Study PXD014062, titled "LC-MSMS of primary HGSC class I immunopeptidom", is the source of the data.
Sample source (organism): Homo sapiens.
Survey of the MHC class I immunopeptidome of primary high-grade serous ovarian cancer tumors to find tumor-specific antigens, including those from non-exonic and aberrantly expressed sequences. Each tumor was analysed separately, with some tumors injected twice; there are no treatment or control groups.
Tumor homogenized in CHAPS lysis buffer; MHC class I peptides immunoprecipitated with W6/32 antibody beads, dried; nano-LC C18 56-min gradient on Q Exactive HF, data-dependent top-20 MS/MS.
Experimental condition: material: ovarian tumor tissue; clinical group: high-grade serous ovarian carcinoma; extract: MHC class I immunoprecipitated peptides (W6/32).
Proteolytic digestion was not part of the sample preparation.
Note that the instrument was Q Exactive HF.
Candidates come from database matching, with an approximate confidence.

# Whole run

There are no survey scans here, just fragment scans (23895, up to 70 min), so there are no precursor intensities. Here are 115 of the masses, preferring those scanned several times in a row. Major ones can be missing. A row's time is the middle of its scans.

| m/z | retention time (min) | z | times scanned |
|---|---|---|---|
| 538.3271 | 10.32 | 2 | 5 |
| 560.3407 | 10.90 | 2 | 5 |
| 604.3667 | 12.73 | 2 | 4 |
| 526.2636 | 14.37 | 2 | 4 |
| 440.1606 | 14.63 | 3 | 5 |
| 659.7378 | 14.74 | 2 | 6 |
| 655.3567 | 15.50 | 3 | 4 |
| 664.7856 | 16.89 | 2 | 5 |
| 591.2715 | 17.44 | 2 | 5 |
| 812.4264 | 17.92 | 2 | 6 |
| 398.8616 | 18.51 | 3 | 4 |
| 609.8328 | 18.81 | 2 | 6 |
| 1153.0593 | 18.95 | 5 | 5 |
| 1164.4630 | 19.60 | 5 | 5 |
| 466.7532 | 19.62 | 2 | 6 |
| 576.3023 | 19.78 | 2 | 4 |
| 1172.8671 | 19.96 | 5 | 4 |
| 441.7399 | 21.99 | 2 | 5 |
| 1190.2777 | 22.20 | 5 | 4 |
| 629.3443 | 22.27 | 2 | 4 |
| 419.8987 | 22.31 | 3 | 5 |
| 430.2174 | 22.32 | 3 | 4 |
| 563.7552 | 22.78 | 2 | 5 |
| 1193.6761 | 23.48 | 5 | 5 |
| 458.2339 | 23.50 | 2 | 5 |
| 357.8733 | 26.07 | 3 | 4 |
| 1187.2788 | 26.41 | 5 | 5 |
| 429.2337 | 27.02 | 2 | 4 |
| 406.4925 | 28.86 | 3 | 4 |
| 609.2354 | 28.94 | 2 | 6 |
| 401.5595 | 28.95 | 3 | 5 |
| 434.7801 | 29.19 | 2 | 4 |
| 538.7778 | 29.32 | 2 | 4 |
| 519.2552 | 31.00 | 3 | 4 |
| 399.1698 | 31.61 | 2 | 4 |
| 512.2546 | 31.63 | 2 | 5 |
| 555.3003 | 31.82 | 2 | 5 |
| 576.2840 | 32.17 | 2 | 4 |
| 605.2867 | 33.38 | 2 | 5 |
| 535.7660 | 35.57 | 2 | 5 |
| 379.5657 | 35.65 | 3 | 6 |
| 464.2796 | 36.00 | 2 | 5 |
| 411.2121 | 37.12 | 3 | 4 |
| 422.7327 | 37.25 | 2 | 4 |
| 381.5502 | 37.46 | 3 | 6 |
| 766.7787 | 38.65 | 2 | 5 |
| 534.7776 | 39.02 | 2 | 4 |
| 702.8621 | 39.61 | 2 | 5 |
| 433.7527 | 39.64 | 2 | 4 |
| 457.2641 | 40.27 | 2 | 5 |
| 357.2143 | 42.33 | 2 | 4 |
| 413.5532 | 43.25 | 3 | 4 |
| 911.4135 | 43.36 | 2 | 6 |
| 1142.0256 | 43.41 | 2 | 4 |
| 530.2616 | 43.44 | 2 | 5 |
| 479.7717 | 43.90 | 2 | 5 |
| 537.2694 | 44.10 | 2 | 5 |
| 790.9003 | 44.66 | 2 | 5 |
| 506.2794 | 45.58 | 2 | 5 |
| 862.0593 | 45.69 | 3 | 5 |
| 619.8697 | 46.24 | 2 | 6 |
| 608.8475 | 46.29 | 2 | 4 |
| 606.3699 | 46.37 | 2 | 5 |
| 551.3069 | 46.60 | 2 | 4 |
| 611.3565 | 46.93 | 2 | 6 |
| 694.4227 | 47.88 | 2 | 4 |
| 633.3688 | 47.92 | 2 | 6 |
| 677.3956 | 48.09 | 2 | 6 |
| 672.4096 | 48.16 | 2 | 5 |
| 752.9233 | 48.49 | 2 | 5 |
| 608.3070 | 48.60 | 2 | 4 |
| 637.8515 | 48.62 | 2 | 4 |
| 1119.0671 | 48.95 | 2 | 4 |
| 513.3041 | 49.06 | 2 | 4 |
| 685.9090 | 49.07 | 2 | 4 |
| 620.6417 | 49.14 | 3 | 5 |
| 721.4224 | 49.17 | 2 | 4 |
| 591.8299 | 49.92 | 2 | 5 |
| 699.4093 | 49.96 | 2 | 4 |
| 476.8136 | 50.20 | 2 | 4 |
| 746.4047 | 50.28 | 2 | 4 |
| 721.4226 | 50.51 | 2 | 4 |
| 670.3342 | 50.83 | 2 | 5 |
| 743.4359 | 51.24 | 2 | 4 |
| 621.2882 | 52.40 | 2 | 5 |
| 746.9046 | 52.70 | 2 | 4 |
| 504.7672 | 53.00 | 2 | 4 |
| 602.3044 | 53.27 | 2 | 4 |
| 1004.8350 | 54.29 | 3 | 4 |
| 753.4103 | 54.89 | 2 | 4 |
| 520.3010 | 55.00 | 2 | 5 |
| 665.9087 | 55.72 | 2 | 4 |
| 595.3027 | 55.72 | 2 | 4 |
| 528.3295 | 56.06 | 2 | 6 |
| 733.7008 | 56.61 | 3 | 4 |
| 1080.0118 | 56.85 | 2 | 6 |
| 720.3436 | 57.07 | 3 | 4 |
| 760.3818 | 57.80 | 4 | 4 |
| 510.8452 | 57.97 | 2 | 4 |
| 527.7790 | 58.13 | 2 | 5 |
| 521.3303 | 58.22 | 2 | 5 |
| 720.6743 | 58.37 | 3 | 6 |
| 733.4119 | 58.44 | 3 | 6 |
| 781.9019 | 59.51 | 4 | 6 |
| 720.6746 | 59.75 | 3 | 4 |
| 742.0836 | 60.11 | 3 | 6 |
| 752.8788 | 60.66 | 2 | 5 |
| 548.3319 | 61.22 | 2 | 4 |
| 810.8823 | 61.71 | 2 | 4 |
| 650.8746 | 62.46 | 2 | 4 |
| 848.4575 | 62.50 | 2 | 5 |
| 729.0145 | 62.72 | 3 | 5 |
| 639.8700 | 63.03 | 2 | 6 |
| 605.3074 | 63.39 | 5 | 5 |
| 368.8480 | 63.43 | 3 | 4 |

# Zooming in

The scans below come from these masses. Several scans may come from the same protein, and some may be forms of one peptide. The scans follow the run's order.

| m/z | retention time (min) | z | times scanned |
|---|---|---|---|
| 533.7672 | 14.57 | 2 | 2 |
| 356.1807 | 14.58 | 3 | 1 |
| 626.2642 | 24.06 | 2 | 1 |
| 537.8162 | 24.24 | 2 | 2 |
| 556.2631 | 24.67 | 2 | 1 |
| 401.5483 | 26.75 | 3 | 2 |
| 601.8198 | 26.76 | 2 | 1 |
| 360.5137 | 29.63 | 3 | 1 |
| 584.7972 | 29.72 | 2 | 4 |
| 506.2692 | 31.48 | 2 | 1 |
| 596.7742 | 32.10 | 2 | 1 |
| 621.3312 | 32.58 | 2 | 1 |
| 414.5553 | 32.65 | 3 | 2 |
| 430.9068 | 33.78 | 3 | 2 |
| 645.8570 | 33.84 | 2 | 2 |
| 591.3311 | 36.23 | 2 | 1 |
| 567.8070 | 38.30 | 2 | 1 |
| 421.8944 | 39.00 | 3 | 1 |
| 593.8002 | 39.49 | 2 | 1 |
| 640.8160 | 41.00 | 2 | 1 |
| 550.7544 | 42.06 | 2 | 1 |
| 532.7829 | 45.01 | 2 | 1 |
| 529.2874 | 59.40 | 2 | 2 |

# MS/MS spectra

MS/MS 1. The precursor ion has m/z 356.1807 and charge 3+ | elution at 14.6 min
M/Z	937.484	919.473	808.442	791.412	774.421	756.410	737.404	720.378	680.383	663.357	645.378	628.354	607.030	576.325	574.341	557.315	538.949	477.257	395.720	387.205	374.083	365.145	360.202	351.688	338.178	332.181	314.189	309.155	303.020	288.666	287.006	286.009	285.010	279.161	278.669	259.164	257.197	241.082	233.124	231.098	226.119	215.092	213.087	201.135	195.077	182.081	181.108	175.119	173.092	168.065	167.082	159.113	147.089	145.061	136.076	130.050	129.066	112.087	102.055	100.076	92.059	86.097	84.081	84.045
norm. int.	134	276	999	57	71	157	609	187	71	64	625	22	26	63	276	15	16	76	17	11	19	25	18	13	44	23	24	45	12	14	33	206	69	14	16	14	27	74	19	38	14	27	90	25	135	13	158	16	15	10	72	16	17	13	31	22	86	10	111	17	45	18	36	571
Candidate peptides:
* EEAGSVRRY	99%
Assigned peaks:
182.081  y_1
338.178  y_2
680.383  y_5
737.404  y_6
808.442  y_7
937.484  y_8
477.257  y_3-NH3
576.325  y_4-NH3
288.666  y_4-NH3^2
663.357  y_5-NH3
332.181  y_5-NH3^2
720.378  y_6-NH3
360.202  y_6-H2O^2
791.412  y_7-NH3
395.720  y_7-H2O^2
919.473  y_8-H2O
241.082  b_2-H2O
102.055  a_1
231.098  a_2
129.066  internal-AG
145.061  internal-GS
84.045  immonium E-H2O
112.087  immonium R-NH3
136.076  immonium Y

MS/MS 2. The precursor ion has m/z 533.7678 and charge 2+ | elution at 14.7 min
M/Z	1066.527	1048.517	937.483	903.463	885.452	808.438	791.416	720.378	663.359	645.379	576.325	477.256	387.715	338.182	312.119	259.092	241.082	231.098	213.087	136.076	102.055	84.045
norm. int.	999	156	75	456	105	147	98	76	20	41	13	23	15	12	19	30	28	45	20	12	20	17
The same neutral mass as scan 1, in a different charge state and at about the same time. Recurring here: scan 1's y_2, y_7 and y_8.
Candidate peptides:
* EEAGSVRRY	99%
Assigned peaks:
338.182  y_2
808.438  y_7
937.483  y_8
259.092  b_2
885.452  b_8
477.256  y_3-NH3
576.325  y_4-NH3
663.359  y_5-NH3
720.378  y_6-NH3
791.416  y_7-NH3
241.082  b_2-H2O
312.119  b_3-H2O
102.055  a_1
231.098  a_2
1066.527  precursor
84.045  immonium E-H2O
136.076  immonium Y

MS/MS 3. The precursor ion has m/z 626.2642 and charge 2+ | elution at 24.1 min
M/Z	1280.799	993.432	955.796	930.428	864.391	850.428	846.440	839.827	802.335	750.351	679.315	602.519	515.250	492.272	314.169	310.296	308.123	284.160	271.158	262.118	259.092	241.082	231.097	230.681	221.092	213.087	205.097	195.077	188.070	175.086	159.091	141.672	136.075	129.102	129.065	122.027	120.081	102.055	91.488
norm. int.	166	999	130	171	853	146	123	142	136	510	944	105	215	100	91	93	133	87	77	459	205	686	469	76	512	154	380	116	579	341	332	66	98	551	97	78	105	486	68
Candidate peptides:
* EEENASRSSGW	99%
Assigned peaks:
205.097  y_1
262.118  y_2
679.315  y_6
750.351  y_7
864.391  y_8
993.432  y_9
259.092  b_2
241.082  b_2-H2O
102.055  a_1
231.097  a_2
159.091  immonium W

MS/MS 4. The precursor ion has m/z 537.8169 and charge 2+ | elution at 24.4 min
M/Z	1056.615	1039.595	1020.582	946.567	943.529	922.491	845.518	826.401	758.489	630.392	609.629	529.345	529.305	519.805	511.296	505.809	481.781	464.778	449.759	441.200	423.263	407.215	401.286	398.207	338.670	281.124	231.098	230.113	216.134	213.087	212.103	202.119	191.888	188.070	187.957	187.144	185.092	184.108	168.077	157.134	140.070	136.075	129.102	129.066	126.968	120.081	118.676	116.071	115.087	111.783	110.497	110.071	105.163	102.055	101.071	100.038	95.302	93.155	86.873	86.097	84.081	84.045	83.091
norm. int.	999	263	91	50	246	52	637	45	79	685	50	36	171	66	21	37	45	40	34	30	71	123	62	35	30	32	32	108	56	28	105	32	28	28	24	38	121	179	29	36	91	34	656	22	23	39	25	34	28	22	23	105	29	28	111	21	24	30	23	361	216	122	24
Candidate peptides:
* QTSKTQRLL	99%
Assigned peaks:
401.286  y_3
529.345  y_4
630.392  y_5
758.489  y_6
845.518  y_7
423.263  y_7^2
946.567  y_8
230.113  b_2
943.529  b_8
464.778  y_8-H2O^2
212.103  b_2-H2O
213.087  b_2-NH3
407.215  b_7-NH3^2
101.071  a_1
202.119  a_2
529.305  precursor-NH3^2
216.134  internal-SK
84.045  immonium Q-NH3
84.081  immonium K-NH3
86.097  immonium L/I

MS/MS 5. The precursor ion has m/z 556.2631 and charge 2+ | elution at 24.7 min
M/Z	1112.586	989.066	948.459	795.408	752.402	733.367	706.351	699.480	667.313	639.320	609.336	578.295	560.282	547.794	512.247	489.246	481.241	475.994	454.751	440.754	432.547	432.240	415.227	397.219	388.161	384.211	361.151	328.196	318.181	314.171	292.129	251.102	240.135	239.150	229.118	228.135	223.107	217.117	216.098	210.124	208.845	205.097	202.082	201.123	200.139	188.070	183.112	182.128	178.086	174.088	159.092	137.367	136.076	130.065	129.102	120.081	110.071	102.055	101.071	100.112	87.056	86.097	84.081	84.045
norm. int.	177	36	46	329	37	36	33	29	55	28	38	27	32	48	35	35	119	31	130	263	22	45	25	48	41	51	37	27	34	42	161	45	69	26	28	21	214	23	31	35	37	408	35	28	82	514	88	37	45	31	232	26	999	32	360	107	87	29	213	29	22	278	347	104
Candidate peptides:
* YSQKAQNSW	99%
Assigned peaks:
205.097  y_1
292.129  y_2
733.367  y_6
948.459  y_8
251.102  b_2
578.295  b_5
706.351  b_6
388.161  y_3-H2O
361.151  b_3-H2O
489.246  b_4-H2O
560.282  b_5-H2O
223.107  a_2
328.196  internal-QKA
415.227  internal-SQKA
84.045  immonium Q-NH3
84.081  immonium K-NH3
87.056  immonium N
101.071  immonium Q
136.076  immonium Y
159.092  immonium W

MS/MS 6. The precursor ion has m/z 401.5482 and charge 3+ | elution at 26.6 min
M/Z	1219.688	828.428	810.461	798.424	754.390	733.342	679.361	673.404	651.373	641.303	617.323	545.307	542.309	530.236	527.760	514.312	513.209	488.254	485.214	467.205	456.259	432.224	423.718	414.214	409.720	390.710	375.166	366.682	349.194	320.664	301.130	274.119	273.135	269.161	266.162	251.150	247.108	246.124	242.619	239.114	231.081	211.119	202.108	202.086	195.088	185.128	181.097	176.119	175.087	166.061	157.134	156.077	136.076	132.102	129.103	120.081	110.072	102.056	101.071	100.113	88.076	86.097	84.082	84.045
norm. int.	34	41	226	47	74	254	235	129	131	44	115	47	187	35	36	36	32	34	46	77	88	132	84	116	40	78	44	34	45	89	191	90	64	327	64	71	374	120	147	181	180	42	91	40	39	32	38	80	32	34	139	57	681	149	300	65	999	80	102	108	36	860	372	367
Candidate peptides:
* QYTHKIYHL	99%
Assigned peaks:
132.102  y_1
269.161  y_2
432.224  y_3
545.307  y_4
673.404  y_5
810.461  y_6
456.259  y_7^2
530.236  b_4
251.150  y_2-H2O
414.214  y_3-H2O
274.119  b_2-H2O
375.166  b_3-H2O
513.209  b_4-NH3
641.303  b_5-NH3
320.664  b_5-H2O^2
754.390  b_6-NH3
527.760  b_8-NH3^2
101.071  a_1
211.119  internal-TH-CO
239.114  internal-TH
266.162  internal-HK
273.135  internal-YH-CO
301.130  internal-YH
542.309  internal-HKIY
84.045  immonium Q-NH3
84.082  immonium K-NH3
86.097  immonium L/I
110.072  immonium H
136.076  immonium Y

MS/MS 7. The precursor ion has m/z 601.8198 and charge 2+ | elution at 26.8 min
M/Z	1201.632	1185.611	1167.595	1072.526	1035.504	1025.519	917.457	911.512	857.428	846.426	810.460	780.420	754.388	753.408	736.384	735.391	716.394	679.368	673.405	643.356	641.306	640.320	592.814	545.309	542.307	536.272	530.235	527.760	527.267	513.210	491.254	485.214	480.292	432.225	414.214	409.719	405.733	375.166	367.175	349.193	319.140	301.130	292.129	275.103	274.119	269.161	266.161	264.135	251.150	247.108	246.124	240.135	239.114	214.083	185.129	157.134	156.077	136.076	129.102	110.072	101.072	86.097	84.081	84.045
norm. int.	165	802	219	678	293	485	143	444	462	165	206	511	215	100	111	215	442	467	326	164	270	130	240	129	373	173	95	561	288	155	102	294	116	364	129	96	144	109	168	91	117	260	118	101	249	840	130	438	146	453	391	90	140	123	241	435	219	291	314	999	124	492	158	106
The same neutral mass as scan 6, at another charge and at about the same time. Shared peaks include that scan's b_4, y_2, y_3, y_4, y_5 and y_6.
Candidate peptides:
* QYTHKIYHL	99%
Assigned peaks:
269.161  y_2
432.225  y_3
545.309  y_4
673.405  y_5
810.460  y_6
405.733  y_6^2
911.512  y_7
292.129  b_2
530.235  b_4
536.272  b_8^2
251.150  y_2-H2O
414.214  y_3-H2O
274.119  b_2-H2O
275.103  b_2-NH3
375.166  b_3-H2O
513.210  b_4-NH3
640.320  b_5-H2O
641.306  b_5-NH3
753.408  b_6-H2O
754.388  b_6-NH3
917.457  b_7-NH3
527.267  b_8-H2O^2
527.760  b_8-NH3^2
101.072  a_1
264.135  a_2
592.814  precursor-H2O^2
239.114  internal-TH
266.161  internal-HK
301.130  internal-YH
480.292  internal-THKI
542.307  internal-HKIY
84.045  immonium Q-NH3
84.081  immonium K-NH3
86.097  immonium L/I
110.072  immonium H
136.076  immonium Y

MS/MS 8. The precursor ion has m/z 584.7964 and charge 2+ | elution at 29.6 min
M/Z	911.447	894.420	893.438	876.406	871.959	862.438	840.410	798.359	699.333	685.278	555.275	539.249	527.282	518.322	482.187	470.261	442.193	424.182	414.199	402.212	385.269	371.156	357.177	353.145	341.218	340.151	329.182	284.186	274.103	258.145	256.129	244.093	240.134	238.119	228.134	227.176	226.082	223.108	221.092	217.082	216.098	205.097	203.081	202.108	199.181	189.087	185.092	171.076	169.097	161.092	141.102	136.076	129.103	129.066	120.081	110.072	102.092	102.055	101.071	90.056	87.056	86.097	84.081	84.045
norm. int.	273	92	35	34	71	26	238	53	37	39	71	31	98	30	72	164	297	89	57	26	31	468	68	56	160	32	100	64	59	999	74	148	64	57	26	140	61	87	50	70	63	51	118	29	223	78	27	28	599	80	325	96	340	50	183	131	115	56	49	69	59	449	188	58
Candidate peptides:
* ILNEPSADAPAA	99%
Assigned peaks:
90.056  y_1
161.092  y_2
258.145  y_3
329.182  y_4
699.333  y_8
227.176  b_2
341.218  b_3
470.261  b_4
840.410  b_8
911.447  b_9
240.134  y_3-H2O
893.438  b_9-H2O
894.420  b_9-NH3
199.181  a_2
238.119  internal-PSA-H2O
256.129  internal-PSA
274.103  internal-SAD
357.177  internal-LNE
371.156  internal-PSAD
442.193  internal-PSADA
539.249  internal-PSADAP
84.045  immonium E-H2O
86.097  immonium L/I
87.056  immonium N
102.055  immonium E

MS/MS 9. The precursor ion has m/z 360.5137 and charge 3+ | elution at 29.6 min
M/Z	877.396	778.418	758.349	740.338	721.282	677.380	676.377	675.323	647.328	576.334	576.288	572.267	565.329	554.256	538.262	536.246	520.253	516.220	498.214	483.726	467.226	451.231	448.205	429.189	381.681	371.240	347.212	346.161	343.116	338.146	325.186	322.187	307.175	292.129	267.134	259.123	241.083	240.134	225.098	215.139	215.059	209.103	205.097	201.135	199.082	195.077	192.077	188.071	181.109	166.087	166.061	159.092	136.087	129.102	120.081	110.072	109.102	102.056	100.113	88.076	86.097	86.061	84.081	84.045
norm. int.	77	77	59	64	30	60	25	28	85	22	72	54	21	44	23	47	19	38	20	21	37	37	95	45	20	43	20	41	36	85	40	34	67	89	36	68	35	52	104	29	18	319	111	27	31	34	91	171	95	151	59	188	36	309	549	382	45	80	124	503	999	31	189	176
Candidate peptides:
* IAHEISHSW	99%
Assigned peaks:
205.097  y_1
292.129  y_2
429.189  y_3
516.220  y_4
758.349  y_6
448.205  y_7^2
483.726  y_8^2
322.187  b_3
451.231  b_4
498.214  y_4-H2O
740.338  y_6-H2O
877.396  y_7-H2O
338.146  internal-AHE
467.226  internal-HEIS
84.045  immonium E-H2O
86.097  immonium L/I
102.056  immonium E
110.072  immonium H
159.092  immonium W

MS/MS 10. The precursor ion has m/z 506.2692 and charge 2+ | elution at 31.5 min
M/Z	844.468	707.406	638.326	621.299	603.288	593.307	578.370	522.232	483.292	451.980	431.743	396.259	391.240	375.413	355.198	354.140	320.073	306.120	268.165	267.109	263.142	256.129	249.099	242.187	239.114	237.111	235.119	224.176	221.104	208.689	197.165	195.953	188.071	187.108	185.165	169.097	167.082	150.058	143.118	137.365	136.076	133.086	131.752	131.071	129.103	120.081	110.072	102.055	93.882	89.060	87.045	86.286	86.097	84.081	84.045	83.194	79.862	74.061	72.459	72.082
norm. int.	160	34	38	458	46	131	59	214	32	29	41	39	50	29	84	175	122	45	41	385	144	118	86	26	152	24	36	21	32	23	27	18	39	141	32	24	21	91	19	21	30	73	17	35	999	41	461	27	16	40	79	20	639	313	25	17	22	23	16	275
Candidate peptides:
* HESPAVKLM	99%
Assigned peaks:
150.058  y_1
263.142  y_2
391.240  y_3
267.109  b_2
354.140  b_3
522.232  b_5
621.299  b_6
431.743  b_8^2
249.099  b_2-H2O
603.288  b_6-H2O
844.468  b_8-H2O
239.114  a_2
593.307  a_6
169.097  internal-PA
242.187  internal-KL
256.129  internal-SPA
268.165  internal-PAV
355.198  internal-SPAV
396.259  internal-PAVK
72.082  immonium V
84.045  immonium E-H2O
84.081  immonium K-NH3
86.097  immonium L/I
102.055  immonium E
110.072  immonium H

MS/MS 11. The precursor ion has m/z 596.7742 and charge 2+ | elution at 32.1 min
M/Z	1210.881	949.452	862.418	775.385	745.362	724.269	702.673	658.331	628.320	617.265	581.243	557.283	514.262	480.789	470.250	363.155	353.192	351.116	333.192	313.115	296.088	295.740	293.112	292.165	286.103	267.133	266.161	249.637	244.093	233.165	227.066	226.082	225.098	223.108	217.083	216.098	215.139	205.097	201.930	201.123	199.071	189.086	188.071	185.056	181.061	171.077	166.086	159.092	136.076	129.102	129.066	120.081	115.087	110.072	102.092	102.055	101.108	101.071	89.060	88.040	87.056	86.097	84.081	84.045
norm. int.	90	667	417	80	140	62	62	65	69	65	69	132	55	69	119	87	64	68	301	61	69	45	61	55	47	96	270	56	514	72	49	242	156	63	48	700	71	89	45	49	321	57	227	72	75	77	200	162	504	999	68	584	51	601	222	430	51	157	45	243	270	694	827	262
Candidate peptides:
* NESSFASHKW	99%
Assigned peaks:
205.097  y_1
333.192  y_2
470.250  y_3
557.283  y_4
628.320  y_5
775.385  y_6
862.418  y_7
949.452  y_8
244.093  b_2
226.082  b_2-H2O
227.066  b_2-NH3
313.115  b_3-H2O
87.056  a_1
216.098  a_2
353.192  internal-SHK
84.045  immonium E-H2O
84.081  immonium K-NH3
101.108  immonium K
102.055  immonium E
110.072  immonium H
120.081  immonium F
159.092  immonium W

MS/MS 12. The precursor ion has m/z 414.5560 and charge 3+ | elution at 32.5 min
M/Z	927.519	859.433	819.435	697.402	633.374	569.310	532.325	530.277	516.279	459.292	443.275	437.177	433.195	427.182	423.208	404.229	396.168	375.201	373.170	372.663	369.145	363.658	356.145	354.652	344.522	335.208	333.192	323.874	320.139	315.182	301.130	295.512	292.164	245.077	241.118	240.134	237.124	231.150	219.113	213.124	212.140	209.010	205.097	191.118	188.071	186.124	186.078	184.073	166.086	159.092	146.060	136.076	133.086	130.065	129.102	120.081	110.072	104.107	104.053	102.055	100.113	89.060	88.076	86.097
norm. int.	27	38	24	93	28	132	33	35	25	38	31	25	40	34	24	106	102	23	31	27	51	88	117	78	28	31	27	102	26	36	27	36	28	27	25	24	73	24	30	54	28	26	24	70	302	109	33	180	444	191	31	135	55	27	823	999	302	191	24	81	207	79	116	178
Candidate peptides:
* KEDATKGKFAF	99%
Assigned peaks:
166.086  y_1
237.124  y_2
569.310  y_5
697.402  y_6
373.170  b_3
219.113  y_2-H2O
240.134  b_2-H2O
241.118  b_2-NH3
356.145  b_3-NH3
427.182  b_4-NH3
530.277  b_10-NH3^2
333.192  internal-GKF
404.229  internal-GKFA
102.055  immonium E
120.081  immonium F

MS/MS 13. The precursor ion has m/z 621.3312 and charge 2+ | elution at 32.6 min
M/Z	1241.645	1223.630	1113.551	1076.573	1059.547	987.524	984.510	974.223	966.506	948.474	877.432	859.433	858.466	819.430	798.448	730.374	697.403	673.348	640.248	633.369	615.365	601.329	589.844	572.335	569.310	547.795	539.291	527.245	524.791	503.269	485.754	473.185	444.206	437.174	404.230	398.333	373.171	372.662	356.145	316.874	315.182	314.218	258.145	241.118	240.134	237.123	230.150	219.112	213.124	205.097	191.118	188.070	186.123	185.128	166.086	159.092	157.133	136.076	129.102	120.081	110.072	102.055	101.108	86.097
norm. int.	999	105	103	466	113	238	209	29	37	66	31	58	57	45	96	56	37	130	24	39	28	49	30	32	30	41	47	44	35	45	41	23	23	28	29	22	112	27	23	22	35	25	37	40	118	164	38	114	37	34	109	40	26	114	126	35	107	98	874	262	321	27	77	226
Same neutral mass as scan 12, at another charge and at about the same time. Shared peaks include that scan's b_3, y_1, y_2, y_5 and y_6.
Candidate peptides:
* KEDATKGKFAF	99%
Assigned peaks:
166.086  y_1
237.123  y_2
569.310  y_5
697.403  y_6
798.448  y_7
984.510  y_9
1113.551  y_10
258.145  b_2
373.171  b_3
444.206  b_4
673.348  b_6
730.374  b_7
858.466  b_8
503.269  b_9^2
1076.573  b_10
219.112  y_2-H2O
966.506  y_9-H2O
240.134  b_2-H2O
241.118  b_2-NH3
356.145  b_3-NH3
527.245  b_5-H2O
987.524  b_9-H2O
1059.547  b_10-NH3
101.108  a_1
230.150  a_2
1241.645  precursor
314.218  internal-KGK
404.230  internal-GKFA
102.055  immonium E
120.081  immonium F

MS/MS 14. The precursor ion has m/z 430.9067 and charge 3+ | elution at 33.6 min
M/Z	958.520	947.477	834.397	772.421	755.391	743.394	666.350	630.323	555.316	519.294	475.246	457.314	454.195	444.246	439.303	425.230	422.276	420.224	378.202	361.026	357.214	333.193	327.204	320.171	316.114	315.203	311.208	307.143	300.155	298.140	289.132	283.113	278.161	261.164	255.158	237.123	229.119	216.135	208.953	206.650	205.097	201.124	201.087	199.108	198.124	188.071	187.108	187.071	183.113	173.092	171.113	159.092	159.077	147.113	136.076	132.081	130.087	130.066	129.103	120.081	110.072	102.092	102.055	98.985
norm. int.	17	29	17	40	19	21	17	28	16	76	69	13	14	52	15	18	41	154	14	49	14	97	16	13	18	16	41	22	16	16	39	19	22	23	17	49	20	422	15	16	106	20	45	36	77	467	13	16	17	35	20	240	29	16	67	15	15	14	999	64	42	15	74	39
Candidate peptides:
* KSKLDAEVSKW	99%
Assigned peaks:
205.097  y_1
333.193  y_2
420.224  y_3
519.294  y_4
834.397  y_7
947.477  y_8
216.135  b_2
457.314  b_4
772.421  b_7
958.520  b_9
630.323  y_5-H2O
198.124  b_2-H2O
199.108  b_2-NH3
327.204  b_3-NH3
439.303  b_4-H2O
555.316  b_5-NH3
278.161  b_5-NH3^2
755.391  b_7-NH3
378.202  b_7-NH3^2
425.230  precursor-NH3^3
300.155  internal-LDA
315.203  internal-VSK
316.114  internal-DAE
357.214  internal-KLD
444.246  internal-SKLD
102.055  immonium E
159.092  immonium W

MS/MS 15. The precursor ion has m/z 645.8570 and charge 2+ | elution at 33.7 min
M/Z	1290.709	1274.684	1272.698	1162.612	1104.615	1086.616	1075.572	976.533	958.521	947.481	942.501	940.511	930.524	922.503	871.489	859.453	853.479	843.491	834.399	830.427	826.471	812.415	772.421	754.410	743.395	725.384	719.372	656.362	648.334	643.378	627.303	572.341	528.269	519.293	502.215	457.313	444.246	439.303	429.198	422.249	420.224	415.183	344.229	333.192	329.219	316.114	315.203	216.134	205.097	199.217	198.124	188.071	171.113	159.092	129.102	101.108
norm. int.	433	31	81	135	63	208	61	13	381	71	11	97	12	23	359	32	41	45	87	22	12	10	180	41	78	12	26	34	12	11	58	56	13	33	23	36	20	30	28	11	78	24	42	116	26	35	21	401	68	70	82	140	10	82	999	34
The same neutral mass as scan 14, at another charge and at about the same time. Shared peaks include scan 14's b_7, b_9, y_1, y_2, y_3, y_4, y_7 and y_8.
Candidate peptides:
* KSKLDAEVSKW	99%
Assigned peaks:
205.097  y_1
333.192  y_2
420.224  y_3
519.293  y_4
648.334  y_5
719.372  y_6
834.399  y_7
947.481  y_8
1075.572  y_9
1162.612  y_10
216.134  b_2
344.229  b_3
457.313  b_4
572.341  b_5
643.378  b_6
772.421  b_7
871.489  b_8
958.521  b_9
1086.616  b_10
198.124  b_2-H2O
439.303  b_4-H2O
754.410  b_7-H2O
853.479  b_8-H2O
940.511  b_9-H2O
101.108  a_1
843.491  a_8
930.524  a_9
1290.709  precursor
315.203  internal-VSK
316.114  internal-DAE
329.219  internal-SKL
415.183  internal-DAEV
429.198  internal-LDAE
444.246  internal-SKLD
159.092  immonium W

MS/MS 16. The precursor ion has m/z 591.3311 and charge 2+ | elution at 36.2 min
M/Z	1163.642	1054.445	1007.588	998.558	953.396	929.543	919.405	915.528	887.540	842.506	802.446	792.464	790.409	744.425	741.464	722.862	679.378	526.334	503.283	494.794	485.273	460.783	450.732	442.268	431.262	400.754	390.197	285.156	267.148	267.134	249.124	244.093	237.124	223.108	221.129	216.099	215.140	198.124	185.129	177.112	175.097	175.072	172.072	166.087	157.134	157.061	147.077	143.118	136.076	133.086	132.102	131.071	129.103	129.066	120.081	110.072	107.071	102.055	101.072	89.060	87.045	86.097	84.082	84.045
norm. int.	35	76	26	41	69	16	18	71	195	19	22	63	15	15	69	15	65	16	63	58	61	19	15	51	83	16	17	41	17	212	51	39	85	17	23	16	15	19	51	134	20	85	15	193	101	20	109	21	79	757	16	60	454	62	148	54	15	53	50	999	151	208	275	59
Candidate peptides:
* SSSKLKNGLTF	99%
Assigned peaks:
166.087  y_1
267.134  y_2
679.378  y_6
792.464  y_7
460.783  y_8^2
1007.588  y_9
175.072  b_2
390.197  b_4
503.283  b_5
802.446  b_8
915.528  b_9
249.124  y_2-H2O
157.061  b_2-H2O
244.093  b_3-H2O
485.273  b_5-H2O
998.558  b_10-H2O
147.077  a_2
285.156  internal-NGL
84.082  immonium K-NH3
86.097  immonium L/I
120.081  immonium F

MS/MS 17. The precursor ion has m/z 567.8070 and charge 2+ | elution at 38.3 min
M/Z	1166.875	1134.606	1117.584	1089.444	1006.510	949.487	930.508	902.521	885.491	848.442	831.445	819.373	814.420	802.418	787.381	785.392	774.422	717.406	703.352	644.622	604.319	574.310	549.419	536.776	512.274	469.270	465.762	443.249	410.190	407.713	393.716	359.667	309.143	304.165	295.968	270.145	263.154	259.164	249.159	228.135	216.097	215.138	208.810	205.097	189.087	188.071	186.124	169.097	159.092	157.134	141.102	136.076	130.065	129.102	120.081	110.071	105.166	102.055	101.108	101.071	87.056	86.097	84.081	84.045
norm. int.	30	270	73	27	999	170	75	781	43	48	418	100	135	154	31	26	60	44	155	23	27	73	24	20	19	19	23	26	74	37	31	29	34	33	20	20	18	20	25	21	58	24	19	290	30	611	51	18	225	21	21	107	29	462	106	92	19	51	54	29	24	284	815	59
Candidate peptides:
* KGFVRENVW	99%
Assigned peaks:
205.097  y_1
304.165  y_2
703.352  y_5
802.418  y_6
949.487  y_7
1006.510  y_8
186.124  b_2
717.406  b_6
831.445  b_7
930.508  b_8
465.762  b_8^2
785.392  y_6-NH3
169.097  b_2-NH3
814.420  b_7-NH3
407.713  b_7-NH3^2
101.108  a_1
902.521  a_8
1134.606  precursor
84.045  immonium E-H2O
84.081  immonium K-NH3
87.056  immonium N
102.055  immonium E
120.081  immonium F
159.092  immonium W

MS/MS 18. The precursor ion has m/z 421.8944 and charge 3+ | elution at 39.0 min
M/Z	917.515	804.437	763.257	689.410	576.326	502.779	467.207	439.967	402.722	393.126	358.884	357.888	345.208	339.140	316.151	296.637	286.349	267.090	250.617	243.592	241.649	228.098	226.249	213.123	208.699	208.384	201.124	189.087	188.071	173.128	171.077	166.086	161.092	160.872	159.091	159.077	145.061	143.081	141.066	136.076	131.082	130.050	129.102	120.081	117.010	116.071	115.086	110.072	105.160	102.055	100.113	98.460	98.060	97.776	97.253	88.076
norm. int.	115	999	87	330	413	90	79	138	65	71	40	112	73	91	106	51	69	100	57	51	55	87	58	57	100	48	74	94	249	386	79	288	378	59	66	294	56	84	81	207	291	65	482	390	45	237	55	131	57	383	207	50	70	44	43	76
Candidate peptides:
* TSASLDISRKW	99%
Assigned peaks:
576.326  y_4
689.410  y_5
345.208  y_5^2
804.437  y_6
402.722  y_6^2
917.515  y_7
502.779  y_8^2
189.087  b_2
171.077  b_2-H2O
161.092  a_2
316.151  internal-SLD
159.091  immonium W

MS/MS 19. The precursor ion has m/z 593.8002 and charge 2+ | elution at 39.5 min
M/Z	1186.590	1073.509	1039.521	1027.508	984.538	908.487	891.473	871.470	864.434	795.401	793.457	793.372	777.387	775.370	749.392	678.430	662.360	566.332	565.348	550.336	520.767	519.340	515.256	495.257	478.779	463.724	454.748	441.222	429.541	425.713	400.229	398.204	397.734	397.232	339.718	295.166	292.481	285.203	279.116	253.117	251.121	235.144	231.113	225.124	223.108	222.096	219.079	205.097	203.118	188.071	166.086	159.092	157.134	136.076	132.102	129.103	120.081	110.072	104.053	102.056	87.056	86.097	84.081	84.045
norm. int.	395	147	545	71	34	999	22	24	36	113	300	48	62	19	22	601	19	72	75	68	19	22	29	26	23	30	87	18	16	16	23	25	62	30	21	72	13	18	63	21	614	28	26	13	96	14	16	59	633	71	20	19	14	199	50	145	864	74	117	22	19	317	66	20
Candidate peptides:
* FMDDKRVYI	99%
Assigned peaks:
132.102  y_1
295.166  y_2
550.336  y_4
678.430  y_5
339.718  y_5^2
793.457  y_6
397.232  y_6^2
908.487  y_7
454.748  y_7^2
1039.521  y_8
279.116  b_2
793.372  b_6
251.121  a_2
1186.590  precursor
285.203  internal-KR
400.229  internal-DKR
515.256  internal-DDKR
84.081  immonium K-NH3
86.097  immonium L/I
104.053  immonium M
120.081  immonium F
136.076  immonium Y

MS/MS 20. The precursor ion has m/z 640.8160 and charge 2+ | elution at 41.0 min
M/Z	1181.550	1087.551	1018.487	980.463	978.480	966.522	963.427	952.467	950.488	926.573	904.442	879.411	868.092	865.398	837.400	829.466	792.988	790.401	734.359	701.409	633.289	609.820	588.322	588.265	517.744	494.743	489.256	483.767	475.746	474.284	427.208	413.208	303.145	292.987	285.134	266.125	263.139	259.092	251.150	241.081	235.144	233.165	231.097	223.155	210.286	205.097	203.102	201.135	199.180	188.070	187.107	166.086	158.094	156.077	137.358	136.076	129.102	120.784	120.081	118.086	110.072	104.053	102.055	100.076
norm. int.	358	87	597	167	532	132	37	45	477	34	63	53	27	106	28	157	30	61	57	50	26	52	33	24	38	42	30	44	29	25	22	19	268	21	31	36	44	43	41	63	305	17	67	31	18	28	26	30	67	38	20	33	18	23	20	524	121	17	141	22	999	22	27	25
Candidate peptides:
* VYNNSRMLHF	99%
Assigned peaks:
166.086  y_1
303.145  y_2
790.401  y_6
904.442  y_7
1018.487  y_8
1181.550  y_9
263.139  b_2
734.359  b_6
865.398  b_7
978.480  b_8
285.134  y_2-H2O
235.144  a_2
837.400  a_7
950.488  a_8
223.155  internal-LH-CO
251.150  internal-LH
104.053  immonium M
110.072  immonium H
120.081  immonium F
136.076  immonium Y

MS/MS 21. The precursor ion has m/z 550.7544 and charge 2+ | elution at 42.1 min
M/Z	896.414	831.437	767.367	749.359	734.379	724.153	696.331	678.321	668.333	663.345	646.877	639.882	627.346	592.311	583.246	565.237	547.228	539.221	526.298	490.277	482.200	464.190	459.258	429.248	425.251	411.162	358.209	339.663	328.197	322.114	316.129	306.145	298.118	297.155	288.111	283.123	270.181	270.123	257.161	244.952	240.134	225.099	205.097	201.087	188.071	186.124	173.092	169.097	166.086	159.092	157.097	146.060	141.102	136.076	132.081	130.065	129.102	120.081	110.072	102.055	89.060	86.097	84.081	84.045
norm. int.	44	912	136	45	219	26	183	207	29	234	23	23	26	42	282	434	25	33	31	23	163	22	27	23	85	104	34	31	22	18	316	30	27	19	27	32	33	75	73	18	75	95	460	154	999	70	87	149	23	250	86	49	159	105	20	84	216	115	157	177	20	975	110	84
Candidate peptides:
* HSDAATIAEW	99%
Assigned peaks:
205.097  y_1
225.099  b_2
411.162  b_4
482.200  b_5
583.246  b_6
696.331  b_7
767.367  b_8
896.414  b_9
316.129  y_2-H2O
322.114  b_3-H2O
464.190  b_5-H2O
565.237  b_6-H2O
283.123  b_6-H2O^2
678.321  b_7-H2O
339.663  b_7-H2O^2
749.359  b_8-H2O
668.333  a_7
173.092  internal-AT
201.087  internal-AE
84.045  immonium E-H2O
86.097  immonium L/I
102.055  immonium E
110.072  immonium H
159.092  immonium W
Likely co-fragmented peptide: VGLPAAGKTTW, 2+, precursor 550.81. Ions: b_2 157.097, b_3 270.181, y_2 306.145, y_5 592.311, y_6 663.345, y_7 734.379, y_8 831.437

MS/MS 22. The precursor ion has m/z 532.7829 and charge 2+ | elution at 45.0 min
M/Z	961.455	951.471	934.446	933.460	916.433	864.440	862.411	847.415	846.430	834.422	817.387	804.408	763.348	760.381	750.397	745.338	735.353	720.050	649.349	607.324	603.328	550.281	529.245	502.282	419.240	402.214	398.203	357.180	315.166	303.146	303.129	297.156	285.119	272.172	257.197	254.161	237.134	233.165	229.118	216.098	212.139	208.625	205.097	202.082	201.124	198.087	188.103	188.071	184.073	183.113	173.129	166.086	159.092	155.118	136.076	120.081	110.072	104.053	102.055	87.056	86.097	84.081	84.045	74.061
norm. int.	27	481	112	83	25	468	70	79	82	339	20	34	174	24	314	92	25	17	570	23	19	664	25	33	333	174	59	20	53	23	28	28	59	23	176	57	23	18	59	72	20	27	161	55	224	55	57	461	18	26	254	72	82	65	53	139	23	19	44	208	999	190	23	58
Candidate peptides:
* LSNTVMPRF	99%
Assigned peaks:
166.086  y_1
419.240  y_3
550.281  y_4
649.349  y_5
750.397  y_6
864.440  y_7
951.471  y_8
201.124  b_2
315.166  b_3
402.214  y_3-NH3
846.430  y_7-H2O
847.415  y_7-NH3
933.460  y_8-H2O
934.446  y_8-NH3
183.113  b_2-H2O
297.156  b_3-H2O
398.203  b_4-H2O
173.129  a_2
184.073  internal-SN-H2O
188.103  internal-NT-CO
198.087  internal-NT-H2O
202.082  internal-SN
216.098  internal-NT
254.161  internal-PR
285.119  internal-SNT-H2O
303.129  internal-SNT
74.061  immonium T
86.097  immonium L/I
87.056  immonium N
104.053  immonium M
120.081  immonium F

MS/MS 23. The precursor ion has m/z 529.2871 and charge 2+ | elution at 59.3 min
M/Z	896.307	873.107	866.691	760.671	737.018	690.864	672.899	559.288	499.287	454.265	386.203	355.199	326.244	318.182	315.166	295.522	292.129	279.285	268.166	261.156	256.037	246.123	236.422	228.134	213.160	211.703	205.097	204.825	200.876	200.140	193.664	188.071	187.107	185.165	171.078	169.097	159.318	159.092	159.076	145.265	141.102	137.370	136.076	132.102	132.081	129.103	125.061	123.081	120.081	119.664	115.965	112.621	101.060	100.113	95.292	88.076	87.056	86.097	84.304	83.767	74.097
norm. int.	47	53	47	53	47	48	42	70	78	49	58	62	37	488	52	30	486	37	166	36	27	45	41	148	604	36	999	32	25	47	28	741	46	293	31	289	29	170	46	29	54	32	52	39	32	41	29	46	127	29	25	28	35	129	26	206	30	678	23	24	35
Candidate peptides:
* ASLNLPAVSW	80%
Assigned peaks:
205.097  y_1
292.129  y_2
559.288  y_5
159.076  b_2
386.203  b_4
499.287  b_5
268.166  internal-PAV
315.166  internal-SLN
355.199  internal-PAVS
86.097  immonium L/I
87.056  immonium N
159.092  immonium W

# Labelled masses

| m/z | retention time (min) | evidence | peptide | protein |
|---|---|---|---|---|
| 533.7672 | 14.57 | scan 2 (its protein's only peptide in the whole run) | EEAGSVRRY | UPK3BL1 (rests on one peptide) |
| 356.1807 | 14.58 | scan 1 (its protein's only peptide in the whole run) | EEAGSVRRY | UPK3BL1 (rests on one peptide) |
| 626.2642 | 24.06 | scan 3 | EEENASRSSGW | GCC2 |
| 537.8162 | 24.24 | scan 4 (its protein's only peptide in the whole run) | QTSKTQRLL | ARAP1 (rests on one peptide) |
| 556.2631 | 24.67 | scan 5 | YSQKAQNSW | KRI1 |
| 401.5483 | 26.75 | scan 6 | QYTHKIYHL | PITPNA (or a close relative) |
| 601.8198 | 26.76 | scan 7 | QYTHKIYHL | PITPNA (or a close relative) |
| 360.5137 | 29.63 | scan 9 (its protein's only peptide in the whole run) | IAHEISHSW | LTA4H (rests on one peptide) |
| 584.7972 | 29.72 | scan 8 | ILNEPSADAPAA | ITM2B |
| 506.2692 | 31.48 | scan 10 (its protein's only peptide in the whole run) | HESPAVKLM | CDC7 (rests on one peptide) |
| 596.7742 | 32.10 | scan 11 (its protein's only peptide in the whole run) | NESSFASHKW | RMDN1 (rests on one peptide) |
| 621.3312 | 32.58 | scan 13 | KEDATKGKFAF | TMED10 |
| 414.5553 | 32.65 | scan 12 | KEDATKGKFAF | TMED10 |
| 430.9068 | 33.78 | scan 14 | KSKLDAEVSKW | CTNNA1 |
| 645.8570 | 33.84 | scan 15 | KSKLDAEVSKW | CTNNA1 |
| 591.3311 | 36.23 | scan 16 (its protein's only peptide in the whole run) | SSSKLKNGLTF | ARHGEF18 (rests on one peptide) |
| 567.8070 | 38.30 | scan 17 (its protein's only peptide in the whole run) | KGFVRENVW | GRINA (rests on one peptide) |
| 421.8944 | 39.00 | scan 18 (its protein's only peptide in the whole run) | TSASLDISRKW | MRPL22 (rests on one peptide) |
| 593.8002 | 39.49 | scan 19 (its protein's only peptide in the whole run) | FMDDKRVYI | HDAC11 (rests on one peptide) |
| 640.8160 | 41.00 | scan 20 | VYNNSRMLHF | ATXN2L |
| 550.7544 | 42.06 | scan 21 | HSDAATIAEW | SPTBN1 |
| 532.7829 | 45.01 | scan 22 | LSNTVMPRF | CTNNA1 |
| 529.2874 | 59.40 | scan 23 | ASLNLPAVSW (uncertain) | CTNNA1, if the peptide is right |

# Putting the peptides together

- Scans 14, 15 and 22: 2 peptides of Catenin alpha-1 (CTNNA1, P35221). These scans cover residues 579-587 and 695-705 of its 906 residues. Scan 23 may belong here too.